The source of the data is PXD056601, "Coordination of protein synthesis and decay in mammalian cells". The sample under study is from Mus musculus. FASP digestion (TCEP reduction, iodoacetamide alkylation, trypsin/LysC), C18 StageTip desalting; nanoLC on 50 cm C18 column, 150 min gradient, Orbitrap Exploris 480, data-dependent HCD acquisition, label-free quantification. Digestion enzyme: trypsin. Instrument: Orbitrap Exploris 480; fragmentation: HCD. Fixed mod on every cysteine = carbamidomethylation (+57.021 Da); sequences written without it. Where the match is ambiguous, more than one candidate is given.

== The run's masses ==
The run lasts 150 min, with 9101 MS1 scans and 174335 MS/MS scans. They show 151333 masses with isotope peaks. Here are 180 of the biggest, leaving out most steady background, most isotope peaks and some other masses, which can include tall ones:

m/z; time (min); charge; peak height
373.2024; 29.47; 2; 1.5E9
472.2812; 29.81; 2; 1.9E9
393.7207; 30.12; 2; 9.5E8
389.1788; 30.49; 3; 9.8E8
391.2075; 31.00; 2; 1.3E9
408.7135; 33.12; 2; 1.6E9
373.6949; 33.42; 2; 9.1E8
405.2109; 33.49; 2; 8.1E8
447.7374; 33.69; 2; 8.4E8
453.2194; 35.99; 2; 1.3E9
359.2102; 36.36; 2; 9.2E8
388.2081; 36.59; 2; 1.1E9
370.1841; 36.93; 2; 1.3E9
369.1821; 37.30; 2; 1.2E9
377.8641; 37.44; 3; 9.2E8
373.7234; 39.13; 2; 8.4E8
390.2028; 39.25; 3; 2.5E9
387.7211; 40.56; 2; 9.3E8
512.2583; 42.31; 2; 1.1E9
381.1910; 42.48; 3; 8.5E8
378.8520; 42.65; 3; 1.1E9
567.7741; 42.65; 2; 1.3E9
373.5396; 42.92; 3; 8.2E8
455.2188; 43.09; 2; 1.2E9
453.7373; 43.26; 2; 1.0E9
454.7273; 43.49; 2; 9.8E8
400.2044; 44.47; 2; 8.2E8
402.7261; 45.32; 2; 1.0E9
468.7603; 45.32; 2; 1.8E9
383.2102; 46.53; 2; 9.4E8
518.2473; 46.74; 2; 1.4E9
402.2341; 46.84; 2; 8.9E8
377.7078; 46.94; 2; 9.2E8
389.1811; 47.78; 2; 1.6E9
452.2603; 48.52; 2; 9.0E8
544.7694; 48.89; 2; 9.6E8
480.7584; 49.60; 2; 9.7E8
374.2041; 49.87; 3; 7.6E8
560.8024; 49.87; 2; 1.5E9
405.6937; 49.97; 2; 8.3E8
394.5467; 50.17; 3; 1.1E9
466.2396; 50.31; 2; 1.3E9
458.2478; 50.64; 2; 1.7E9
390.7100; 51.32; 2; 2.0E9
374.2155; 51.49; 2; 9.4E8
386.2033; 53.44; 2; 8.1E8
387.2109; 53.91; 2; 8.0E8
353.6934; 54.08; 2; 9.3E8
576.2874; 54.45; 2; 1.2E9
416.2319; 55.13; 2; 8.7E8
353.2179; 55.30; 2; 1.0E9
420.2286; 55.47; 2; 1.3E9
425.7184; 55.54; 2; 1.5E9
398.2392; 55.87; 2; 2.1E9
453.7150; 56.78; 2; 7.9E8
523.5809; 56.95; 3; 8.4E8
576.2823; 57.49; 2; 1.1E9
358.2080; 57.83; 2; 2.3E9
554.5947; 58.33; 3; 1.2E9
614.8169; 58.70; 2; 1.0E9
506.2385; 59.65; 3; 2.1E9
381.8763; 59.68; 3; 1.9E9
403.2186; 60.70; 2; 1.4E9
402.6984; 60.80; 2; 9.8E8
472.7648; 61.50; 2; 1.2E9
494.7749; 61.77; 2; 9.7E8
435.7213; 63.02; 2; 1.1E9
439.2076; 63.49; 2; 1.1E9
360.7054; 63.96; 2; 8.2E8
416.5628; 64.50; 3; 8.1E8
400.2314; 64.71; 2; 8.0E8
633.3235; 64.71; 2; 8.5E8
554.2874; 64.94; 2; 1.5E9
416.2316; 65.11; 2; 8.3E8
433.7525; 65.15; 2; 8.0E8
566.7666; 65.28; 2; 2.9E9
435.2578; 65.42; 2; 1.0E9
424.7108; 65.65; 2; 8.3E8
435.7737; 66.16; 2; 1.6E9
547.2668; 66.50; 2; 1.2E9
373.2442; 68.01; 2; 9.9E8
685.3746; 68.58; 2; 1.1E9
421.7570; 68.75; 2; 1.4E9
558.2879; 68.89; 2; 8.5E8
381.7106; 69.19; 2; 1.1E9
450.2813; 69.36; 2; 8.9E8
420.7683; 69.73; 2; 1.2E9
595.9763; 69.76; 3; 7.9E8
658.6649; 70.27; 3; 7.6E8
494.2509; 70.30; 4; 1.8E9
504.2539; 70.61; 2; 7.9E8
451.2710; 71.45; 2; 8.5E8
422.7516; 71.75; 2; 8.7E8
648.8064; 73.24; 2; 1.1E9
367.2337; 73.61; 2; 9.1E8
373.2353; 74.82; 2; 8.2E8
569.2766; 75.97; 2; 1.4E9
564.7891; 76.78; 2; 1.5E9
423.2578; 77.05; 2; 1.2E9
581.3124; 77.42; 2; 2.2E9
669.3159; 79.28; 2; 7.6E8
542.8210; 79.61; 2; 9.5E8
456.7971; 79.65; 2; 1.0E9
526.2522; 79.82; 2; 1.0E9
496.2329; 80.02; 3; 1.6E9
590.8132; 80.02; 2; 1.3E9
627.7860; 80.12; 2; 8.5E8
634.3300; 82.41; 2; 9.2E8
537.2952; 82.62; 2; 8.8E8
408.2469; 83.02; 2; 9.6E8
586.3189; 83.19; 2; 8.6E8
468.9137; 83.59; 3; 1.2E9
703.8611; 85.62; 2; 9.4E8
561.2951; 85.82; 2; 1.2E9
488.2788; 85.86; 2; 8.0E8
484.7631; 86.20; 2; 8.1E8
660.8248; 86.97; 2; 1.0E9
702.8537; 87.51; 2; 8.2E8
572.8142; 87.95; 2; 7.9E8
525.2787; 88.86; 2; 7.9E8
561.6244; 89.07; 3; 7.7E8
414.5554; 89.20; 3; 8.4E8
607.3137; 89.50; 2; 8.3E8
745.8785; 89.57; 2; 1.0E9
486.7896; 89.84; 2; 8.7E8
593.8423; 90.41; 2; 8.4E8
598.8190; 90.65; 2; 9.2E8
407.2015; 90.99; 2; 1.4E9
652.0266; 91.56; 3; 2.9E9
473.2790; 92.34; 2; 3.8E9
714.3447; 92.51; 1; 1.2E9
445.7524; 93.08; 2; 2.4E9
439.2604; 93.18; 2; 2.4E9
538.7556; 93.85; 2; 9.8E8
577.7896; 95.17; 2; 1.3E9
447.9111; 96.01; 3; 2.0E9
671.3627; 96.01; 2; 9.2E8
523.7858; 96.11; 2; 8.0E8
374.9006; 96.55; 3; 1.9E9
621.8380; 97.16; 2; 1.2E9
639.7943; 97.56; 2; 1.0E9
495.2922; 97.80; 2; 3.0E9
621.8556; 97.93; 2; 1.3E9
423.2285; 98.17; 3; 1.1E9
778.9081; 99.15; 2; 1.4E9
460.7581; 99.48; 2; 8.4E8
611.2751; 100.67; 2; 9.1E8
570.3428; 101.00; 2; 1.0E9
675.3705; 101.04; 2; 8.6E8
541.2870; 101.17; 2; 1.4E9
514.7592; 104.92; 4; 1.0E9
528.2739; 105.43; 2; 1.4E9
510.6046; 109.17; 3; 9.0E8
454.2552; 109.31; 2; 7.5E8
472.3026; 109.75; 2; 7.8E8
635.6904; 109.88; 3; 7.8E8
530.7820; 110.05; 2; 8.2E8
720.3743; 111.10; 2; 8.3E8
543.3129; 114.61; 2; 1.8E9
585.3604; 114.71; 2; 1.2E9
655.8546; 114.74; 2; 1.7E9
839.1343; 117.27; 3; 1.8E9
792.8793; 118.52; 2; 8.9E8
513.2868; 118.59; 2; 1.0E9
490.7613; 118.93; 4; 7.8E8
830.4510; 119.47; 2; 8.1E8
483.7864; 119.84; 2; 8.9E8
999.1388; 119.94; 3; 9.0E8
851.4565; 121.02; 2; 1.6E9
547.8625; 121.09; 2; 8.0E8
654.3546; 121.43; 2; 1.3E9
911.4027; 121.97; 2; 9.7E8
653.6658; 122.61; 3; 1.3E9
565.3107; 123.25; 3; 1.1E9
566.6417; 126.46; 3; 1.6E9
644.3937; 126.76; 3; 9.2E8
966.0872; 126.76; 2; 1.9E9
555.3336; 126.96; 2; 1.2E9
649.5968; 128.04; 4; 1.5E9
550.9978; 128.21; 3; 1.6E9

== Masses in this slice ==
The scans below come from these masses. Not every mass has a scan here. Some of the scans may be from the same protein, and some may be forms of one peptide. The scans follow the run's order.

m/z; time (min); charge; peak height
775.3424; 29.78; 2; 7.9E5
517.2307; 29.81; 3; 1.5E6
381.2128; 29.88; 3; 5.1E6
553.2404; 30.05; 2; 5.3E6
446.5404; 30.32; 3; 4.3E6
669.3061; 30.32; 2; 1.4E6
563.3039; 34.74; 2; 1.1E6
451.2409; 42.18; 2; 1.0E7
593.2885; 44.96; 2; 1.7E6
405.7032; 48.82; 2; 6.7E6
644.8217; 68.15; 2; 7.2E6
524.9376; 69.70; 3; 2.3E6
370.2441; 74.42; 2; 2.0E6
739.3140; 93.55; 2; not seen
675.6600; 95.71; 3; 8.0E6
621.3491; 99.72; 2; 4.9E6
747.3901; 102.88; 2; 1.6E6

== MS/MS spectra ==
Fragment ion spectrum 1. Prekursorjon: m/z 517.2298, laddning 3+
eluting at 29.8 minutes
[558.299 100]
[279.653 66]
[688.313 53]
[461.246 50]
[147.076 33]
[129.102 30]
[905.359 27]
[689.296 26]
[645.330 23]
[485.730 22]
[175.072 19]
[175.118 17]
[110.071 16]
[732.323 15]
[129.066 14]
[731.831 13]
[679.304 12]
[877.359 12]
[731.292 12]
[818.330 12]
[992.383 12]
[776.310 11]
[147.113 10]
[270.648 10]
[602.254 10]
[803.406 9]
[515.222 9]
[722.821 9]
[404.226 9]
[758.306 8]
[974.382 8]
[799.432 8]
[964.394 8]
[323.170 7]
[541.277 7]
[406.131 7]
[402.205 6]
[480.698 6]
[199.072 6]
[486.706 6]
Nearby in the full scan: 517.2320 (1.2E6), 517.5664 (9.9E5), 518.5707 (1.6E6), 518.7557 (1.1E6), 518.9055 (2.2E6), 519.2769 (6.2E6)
Rank 1: SSGGREDSESPGTQR (99%)
Protein: Jupiter microtubule associated homolog 1 (Jpt1, P97825)
Assigned peaks:
175.118  y1
404.226  y3
461.246  y4
558.299  y5
279.653  y5 2+
645.330  y6
323.170  y6 2+
688.313  y13 2+
731.831  y14 2+
175.072  b2
776.310  b8
905.359  b9
992.383  b10
541.277  y5-NH3
270.648  y5-H2O 2+
679.304  y13-H2O 2+
722.821  y14-H2O 2+
758.306  b8-H2O
974.382  b10-H2O
147.076  a2
877.359  a9
964.394  a10

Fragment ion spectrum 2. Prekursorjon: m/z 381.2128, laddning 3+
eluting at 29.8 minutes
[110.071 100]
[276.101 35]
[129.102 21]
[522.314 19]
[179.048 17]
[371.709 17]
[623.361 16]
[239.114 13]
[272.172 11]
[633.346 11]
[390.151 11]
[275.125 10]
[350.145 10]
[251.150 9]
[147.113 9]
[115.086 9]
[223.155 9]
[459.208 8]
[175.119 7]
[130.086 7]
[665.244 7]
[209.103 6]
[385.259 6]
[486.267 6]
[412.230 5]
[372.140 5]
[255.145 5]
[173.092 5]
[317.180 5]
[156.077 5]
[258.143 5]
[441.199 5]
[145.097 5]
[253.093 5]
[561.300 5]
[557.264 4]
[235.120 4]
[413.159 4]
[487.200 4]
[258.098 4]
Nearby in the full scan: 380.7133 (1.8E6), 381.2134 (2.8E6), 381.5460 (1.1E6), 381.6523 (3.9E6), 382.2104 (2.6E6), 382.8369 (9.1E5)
Rank 1: AAHLHSLHQK (60%) / something unlisted (40%)
Protein: Golgi-associated PDZ and coiled-coil motif-containing protein (Gopc, Q8BH60), if the peptide is right
Assigned peaks:
147.113  y1
412.230  y3
129.102  y1-H2O
130.086  y1-NH3
258.143  y2-NH3
115.086  a2
110.071  H immonium

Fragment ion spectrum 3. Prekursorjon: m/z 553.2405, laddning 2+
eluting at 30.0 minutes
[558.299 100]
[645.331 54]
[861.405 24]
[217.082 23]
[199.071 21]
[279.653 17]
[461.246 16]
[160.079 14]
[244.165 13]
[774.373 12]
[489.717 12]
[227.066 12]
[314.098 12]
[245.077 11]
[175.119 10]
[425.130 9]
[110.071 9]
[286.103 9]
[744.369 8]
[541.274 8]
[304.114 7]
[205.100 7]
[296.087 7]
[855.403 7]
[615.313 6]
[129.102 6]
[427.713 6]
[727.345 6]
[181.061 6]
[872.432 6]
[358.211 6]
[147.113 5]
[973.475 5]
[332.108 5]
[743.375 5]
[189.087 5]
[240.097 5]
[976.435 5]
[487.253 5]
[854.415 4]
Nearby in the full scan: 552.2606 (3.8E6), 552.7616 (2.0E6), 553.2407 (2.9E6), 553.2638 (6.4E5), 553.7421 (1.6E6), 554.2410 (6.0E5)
Against scan 1, the neutral mass is about 444.20 Da lighter. Shared peaks include scan 1's y1, y4, y5, y5 2+ and y6. Shifted by that mass: scan 1's b8 to 332.108 (b3 here).
Rank 1: EDSESPGTQR (99%)
Protein: Jupiter microtubule associated homolog 1 (Jpt1, P97825)
Assigned peaks:
175.119  y1
461.246  y4
558.299  y5
279.653  y5 2+
645.331  y6
774.373  y7
861.405  y8
976.435  y9
245.077  b2
332.108  b3
541.274  y5-NH3
227.066  b2-H2O
314.098  b3-H2O
217.082  a2
304.114  a3

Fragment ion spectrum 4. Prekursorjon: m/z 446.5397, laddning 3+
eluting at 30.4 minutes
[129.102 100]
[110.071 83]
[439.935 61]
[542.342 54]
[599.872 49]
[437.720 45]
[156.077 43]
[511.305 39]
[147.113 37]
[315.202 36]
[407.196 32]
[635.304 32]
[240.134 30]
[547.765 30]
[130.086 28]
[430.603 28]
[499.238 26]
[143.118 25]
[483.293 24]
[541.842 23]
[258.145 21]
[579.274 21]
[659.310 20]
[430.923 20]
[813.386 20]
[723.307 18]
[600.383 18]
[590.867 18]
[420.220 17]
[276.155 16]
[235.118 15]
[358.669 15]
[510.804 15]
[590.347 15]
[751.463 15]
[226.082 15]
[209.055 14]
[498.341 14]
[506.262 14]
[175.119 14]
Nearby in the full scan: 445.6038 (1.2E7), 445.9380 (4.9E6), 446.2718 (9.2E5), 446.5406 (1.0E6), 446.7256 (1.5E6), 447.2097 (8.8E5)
Rank 1: ENPPSPHSNSSGK (99%)
Protein: Swi5-dependent recombination DNA repair protein 1 homolog (Sfr1, Q8BP27)
Assigned peaks:
147.113  y1
579.274  y6
358.669  y7 2+
813.386  y8
407.196  y8 2+
499.238  y10 2+
547.765  y11 2+
129.102  y1-H2O
130.086  y1-NH3
226.082  b2-H2O
110.071  H immonium

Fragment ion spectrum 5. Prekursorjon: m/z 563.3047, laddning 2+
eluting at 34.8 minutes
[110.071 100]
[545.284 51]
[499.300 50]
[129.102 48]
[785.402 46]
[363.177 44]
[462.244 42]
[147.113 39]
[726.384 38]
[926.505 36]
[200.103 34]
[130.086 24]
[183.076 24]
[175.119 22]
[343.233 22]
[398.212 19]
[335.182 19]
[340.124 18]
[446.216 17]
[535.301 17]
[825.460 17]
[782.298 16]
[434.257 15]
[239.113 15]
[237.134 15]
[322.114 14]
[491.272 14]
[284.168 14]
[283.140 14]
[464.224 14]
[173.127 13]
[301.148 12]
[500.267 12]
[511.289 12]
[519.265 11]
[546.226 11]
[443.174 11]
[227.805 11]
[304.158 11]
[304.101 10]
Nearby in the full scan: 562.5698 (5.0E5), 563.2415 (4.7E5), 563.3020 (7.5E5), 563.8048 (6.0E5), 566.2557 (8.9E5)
Rank 1: AQTVSQINHK (99%)
Protein: Golgi-associated PDZ and coiled-coil motif-containing protein (Gopc, Q8BH60)
Assigned peaks:
147.113  y1
284.168  y2
398.212  y3
511.289  y4
726.384  y6
825.460  y7
926.505  y8
200.103  b2
301.148  b3
129.102  y1-H2O
130.086  y1-NH3
519.265  y9-NH3 2+
183.076  b2-NH3
283.140  b3-H2O
110.071  H immonium

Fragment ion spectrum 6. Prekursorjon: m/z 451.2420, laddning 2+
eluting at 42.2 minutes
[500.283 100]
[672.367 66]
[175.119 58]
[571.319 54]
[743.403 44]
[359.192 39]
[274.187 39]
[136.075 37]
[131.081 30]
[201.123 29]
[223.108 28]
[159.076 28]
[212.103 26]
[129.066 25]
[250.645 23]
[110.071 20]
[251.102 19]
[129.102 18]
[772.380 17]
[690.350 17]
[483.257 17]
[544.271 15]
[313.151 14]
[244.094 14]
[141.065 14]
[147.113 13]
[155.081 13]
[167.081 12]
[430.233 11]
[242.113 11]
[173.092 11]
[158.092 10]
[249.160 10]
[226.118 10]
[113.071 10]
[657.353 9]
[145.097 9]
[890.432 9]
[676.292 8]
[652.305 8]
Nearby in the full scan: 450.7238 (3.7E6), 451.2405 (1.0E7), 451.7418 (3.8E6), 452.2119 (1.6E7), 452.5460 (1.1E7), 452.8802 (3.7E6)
Rank 1: ASATAPEVR (99%)
Protein: Large ribosomal subunit protein mL65 (Mrps30, Q9D0G0)
Assigned peaks:
175.119  y1
274.187  y2
500.283  y4
250.645  y4 2+
571.319  y5
672.367  y6
743.403  y7
159.076  b2
158.092  y1-NH3
483.257  y4-NH3
141.065  b2-H2O
212.103  b3-H2O
313.151  b4-H2O
131.081  a2
145.097  internal AT-CO
155.081  internal AT-H2O
173.092  internal AT

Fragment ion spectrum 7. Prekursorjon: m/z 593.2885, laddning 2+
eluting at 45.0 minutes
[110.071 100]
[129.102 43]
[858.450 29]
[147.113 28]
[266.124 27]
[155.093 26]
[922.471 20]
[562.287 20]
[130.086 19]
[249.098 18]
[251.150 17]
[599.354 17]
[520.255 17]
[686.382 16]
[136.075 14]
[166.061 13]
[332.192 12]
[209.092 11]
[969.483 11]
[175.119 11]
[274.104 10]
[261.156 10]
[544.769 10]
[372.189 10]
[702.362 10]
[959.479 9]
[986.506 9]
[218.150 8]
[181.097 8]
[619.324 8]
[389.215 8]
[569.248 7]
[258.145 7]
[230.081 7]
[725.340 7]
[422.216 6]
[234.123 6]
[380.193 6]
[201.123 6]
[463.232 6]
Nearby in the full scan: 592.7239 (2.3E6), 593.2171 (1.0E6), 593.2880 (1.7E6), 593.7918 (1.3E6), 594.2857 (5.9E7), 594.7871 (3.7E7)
Rank 1: EPSGESPIQNK (99%)
Protein: Erlin-1 (Erlin1, Q91X78)
Assigned peaks:
147.113  y1
261.156  y2
389.215  y3
599.354  y5
686.382  y6
959.479  y9
129.102  y1-H2O
130.086  y1-NH3
372.189  y3-NH3
520.255  y10-NH3 2+
209.092  b2-H2O
274.104  internal SGE

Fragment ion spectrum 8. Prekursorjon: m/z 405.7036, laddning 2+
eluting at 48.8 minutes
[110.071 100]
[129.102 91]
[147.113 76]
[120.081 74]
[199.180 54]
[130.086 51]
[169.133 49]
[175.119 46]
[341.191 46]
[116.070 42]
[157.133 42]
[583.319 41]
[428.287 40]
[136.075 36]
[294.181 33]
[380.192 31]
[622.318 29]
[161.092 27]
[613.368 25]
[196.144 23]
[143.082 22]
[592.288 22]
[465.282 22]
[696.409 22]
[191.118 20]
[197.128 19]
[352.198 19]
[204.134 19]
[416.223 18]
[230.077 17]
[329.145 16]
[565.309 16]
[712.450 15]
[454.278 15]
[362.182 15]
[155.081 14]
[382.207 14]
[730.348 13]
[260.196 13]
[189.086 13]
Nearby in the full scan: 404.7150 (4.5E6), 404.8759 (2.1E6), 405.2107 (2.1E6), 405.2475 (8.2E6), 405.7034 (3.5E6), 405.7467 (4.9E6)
Rank 1: STNDVFK (95%)
Protein: Testis-expressed protein 30 (Tex30, Q3TUU5)
Assigned peaks:
147.113  y1
294.181  y2
622.318  y5
189.086  b2
129.102  y1-H2O
130.086  y1-NH3
161.092  a2
329.145  internal NDV
120.081  F immonium

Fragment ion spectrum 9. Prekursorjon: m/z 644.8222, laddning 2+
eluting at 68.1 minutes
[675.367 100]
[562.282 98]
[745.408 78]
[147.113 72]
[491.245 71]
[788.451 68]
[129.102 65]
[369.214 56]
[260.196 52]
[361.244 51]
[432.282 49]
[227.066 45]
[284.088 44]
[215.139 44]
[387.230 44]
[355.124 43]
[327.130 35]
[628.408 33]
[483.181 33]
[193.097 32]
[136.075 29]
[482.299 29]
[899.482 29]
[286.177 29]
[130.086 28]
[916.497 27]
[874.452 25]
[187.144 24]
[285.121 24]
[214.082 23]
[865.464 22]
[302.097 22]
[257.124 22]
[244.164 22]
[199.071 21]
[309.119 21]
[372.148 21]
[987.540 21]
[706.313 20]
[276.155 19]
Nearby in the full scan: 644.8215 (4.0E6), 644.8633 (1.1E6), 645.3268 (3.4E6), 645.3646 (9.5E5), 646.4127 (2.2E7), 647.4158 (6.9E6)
Rank 1: EDGAQLLASQEK (99%)
Protein: Large ribosomal subunit protein mL65 (Mrps30, Q9D0G0)
Assigned peaks:
147.113  y1
276.155  y2
491.245  y4
562.282  y5
675.367  y6
788.451  y7
987.540  y9
302.097  b3
129.102  y1-H2O
130.086  y1-NH3
899.482  y8-NH3
227.066  b2-H2O
284.088  b3-H2O
355.124  b4-H2O
483.181  b5-H2O
257.124  internal GAQ
372.148  internal DGAQ

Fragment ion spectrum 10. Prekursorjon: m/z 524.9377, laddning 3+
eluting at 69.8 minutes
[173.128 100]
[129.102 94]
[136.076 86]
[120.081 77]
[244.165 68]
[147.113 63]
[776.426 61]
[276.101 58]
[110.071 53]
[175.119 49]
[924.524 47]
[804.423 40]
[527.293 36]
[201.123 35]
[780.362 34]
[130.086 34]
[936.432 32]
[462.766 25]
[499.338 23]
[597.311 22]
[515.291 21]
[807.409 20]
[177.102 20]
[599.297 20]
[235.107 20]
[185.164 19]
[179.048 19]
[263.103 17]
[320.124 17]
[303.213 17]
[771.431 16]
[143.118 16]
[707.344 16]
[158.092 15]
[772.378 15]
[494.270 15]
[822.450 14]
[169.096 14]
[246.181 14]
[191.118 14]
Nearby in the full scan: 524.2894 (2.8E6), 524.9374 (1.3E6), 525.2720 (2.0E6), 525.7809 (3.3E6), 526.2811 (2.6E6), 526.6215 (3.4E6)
Rank 1: SLGFDEPAEQPVRK (90%)
Protein: Jupiter microtubule associated homolog 1 (Jpt1, P97825)
Assigned peaks:
147.113  y1
303.213  y2
499.338  y4
924.524  y8
462.766  y8 2+
527.293  y9 2+
201.123  b2
129.102  y1-H2O
130.086  y1-NH3
173.128  a2
320.124  internal GFD
120.081  F immonium

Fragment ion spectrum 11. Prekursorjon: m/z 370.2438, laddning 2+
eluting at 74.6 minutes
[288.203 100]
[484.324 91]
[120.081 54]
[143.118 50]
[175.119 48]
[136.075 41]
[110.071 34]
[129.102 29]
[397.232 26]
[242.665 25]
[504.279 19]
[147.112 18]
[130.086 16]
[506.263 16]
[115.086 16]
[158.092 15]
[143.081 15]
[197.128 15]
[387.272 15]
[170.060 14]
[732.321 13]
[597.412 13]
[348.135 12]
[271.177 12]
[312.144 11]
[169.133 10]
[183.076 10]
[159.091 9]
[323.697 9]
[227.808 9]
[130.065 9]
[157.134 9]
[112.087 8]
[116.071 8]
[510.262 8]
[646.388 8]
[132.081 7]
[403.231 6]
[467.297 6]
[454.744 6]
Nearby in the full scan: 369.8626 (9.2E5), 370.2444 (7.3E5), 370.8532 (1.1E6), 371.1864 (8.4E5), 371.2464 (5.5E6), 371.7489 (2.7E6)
Rank 1: AALPVIR (99%)
Protein: Synergin gamma (Synrg, Q5SV85)
Assigned peaks:
175.119  y1
288.203  y2
387.272  y3
484.324  y4
242.665  y4 2+
597.412  y5
143.081  b2
158.092  y1-NH3
271.177  y2-NH3
467.297  y4-NH3
115.086  a2
169.133  internal PV-CO
197.128  internal PV
112.087  R-NH3 immonium

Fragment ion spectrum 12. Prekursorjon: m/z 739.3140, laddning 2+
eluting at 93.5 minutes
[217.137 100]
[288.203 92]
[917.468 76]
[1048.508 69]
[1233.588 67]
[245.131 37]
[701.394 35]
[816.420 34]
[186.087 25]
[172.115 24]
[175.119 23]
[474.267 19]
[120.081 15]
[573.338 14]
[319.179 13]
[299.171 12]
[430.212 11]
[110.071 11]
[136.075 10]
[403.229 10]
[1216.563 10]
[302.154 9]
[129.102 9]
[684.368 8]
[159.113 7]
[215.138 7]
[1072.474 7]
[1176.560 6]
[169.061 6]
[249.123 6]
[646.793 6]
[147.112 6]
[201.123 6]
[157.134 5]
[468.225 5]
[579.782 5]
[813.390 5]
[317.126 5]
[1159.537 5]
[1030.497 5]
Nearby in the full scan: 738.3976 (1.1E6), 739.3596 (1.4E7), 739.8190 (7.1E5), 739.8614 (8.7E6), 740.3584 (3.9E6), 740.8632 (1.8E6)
Rank 1: EFESGDFQDFTR (90%)
Protein: Synergin gamma (Synrg, Q5SV85)
Assigned peaks:
175.119  y1
813.390  y6
1072.474  y9
249.123  a2
120.081  F immonium
Likely also present: MLGQMTDQVADLR, charge 2, m/z 739.36; its peaks: b2 245.131, y2 288.203, b3 302.154, y3 403.229, b4 430.212, y4 474.267, y5 573.338, y6 701.394, y7 816.420, y8 917.468, y9 1048.508, y10 1176.560, y11 1233.588

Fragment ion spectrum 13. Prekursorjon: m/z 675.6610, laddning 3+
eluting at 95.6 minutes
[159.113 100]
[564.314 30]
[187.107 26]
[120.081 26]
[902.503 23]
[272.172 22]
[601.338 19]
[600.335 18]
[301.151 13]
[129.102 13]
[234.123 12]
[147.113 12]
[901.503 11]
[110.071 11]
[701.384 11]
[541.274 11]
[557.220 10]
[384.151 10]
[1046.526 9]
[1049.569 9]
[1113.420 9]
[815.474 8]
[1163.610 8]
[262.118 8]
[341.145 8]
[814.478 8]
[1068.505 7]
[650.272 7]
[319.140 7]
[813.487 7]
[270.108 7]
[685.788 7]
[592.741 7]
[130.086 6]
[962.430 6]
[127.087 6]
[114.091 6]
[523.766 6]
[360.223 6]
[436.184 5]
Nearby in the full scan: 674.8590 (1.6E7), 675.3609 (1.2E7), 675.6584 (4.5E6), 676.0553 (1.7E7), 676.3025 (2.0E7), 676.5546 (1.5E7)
Rank 1: IKDPVLFVSGSADEMCEK (60%) / something unlisted (40%)
Protein: Testis-expressed protein 30 (Tex30, Q3TUU5), if the peptide is right
Assigned peaks:
147.113  y1
436.184  y3
1113.420  y10
557.220  y10 2+
813.487  b7
129.102  y1-H2O
130.086  y1-NH3
120.081  F immonium

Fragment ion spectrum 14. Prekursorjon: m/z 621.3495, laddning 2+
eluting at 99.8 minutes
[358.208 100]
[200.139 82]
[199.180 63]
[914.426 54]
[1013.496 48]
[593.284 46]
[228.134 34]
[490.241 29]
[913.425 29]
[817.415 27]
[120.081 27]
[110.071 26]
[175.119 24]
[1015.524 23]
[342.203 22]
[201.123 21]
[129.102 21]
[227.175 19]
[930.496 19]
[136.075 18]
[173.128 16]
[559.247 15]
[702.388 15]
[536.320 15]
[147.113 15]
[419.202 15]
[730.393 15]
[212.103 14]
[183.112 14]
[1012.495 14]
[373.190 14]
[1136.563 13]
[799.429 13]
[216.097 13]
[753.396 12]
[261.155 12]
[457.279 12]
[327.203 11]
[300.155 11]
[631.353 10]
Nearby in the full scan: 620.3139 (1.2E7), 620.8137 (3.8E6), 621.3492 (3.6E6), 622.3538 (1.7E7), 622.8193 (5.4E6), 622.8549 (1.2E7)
Rank 1: LLDAVCLVPNK (99%)
Protein: Testis-expressed protein 30 (Tex30, Q3TUU5)
Assigned peaks:
147.113  y1
261.155  y2
358.208  y3
457.279  y4
730.393  y6
1015.524  y9
227.175  b2
342.203  b3
129.102  y1-H2O
199.180  a2
300.155  internal LDA
373.190  internal VCL

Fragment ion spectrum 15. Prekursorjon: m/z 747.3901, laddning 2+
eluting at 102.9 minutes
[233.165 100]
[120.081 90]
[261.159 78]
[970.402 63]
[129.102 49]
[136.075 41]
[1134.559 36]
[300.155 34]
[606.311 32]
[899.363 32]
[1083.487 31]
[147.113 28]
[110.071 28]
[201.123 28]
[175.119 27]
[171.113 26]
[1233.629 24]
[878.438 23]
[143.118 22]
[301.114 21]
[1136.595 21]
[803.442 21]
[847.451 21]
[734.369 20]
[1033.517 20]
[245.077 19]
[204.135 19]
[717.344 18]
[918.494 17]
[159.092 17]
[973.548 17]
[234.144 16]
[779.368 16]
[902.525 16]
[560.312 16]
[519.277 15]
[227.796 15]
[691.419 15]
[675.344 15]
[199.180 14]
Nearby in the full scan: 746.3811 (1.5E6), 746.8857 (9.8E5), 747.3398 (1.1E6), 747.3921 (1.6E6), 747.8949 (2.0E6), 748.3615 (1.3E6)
Rank 1: LFVTDALQSGDISK (90%)
Protein: Complex I assembly factor TMEM126B, mitochondrial (Tmem126b, Q9D1R1)
Assigned peaks:
147.113  y1
234.144  y2
519.277  y5
606.311  y6
734.369  y7
847.451  y8
918.494  y9
1033.517  y10
1134.559  y11
1233.629  y12
261.159  b2
129.102  y1-H2O
717.344  y7-NH3
233.165  a2
201.123  internal VT
300.155  internal DAL
120.081  F immonium

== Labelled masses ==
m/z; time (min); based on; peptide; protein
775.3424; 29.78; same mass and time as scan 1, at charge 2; SSGGREDSESPGTQR; Jpt1
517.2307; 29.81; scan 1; SSGGREDSESPGTQR; Jpt1
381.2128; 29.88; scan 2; AAHLHSLHQK (uncertain); Gopc, if the peptide is right
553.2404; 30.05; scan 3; EDSESPGTQR; Jpt1
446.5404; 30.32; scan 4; ENPPSPHSNSSGK; Sfr1
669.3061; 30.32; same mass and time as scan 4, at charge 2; ENPPSPHSNSSGK; Sfr1
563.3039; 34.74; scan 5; AQTVSQINHK; Gopc
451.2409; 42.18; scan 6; ASATAPEVR; Mrps30
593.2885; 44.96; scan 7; EPSGESPIQNK; Erlin1
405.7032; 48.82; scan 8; STNDVFK; Tex30
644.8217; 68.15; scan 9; EDGAQLLASQEK; Mrps30
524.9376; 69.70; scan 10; SLGFDEPAEQPVRK; Jpt1
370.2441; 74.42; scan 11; AALPVIR; Synrg
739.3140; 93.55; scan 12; EFESGDFQDFTR; Synrg
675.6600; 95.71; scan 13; IKDPVLFVSGSADEMCEK (uncertain); Tex30, if the peptide is right
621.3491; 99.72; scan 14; LLDAVCLVPNK; Tex30
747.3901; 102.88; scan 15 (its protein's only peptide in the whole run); LFVTDALQSGDISK; Tmem126b (rests on one peptide)

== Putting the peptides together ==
- Scans 1, 3 and 10: 3 peptides of Jupiter microtubule associated homolog 1 (Jpt1, P97825). These scans cover residues 31-44 and 70-84 of its 154 residues.
- Scans 6 and 9: 2 peptides of Large ribosomal subunit protein mL65 (Mrps30, Q9D0G0). These scans cover residues 24-32 and 425-436 of its 442 residues.
- Scans 8 and 14: 2 peptides of Testis-expressed protein 30 (Tex30, Q3TUU5). These scans cover residues 16-26 and 200-206 of its 225 residues. Scan 13 may belong here too.
- Scans 11 and 12: 2 peptides of Synergin gamma (Synrg, Q5SV85). These scans cover residues 971-982 and 1097-1103 of its 1306 residues.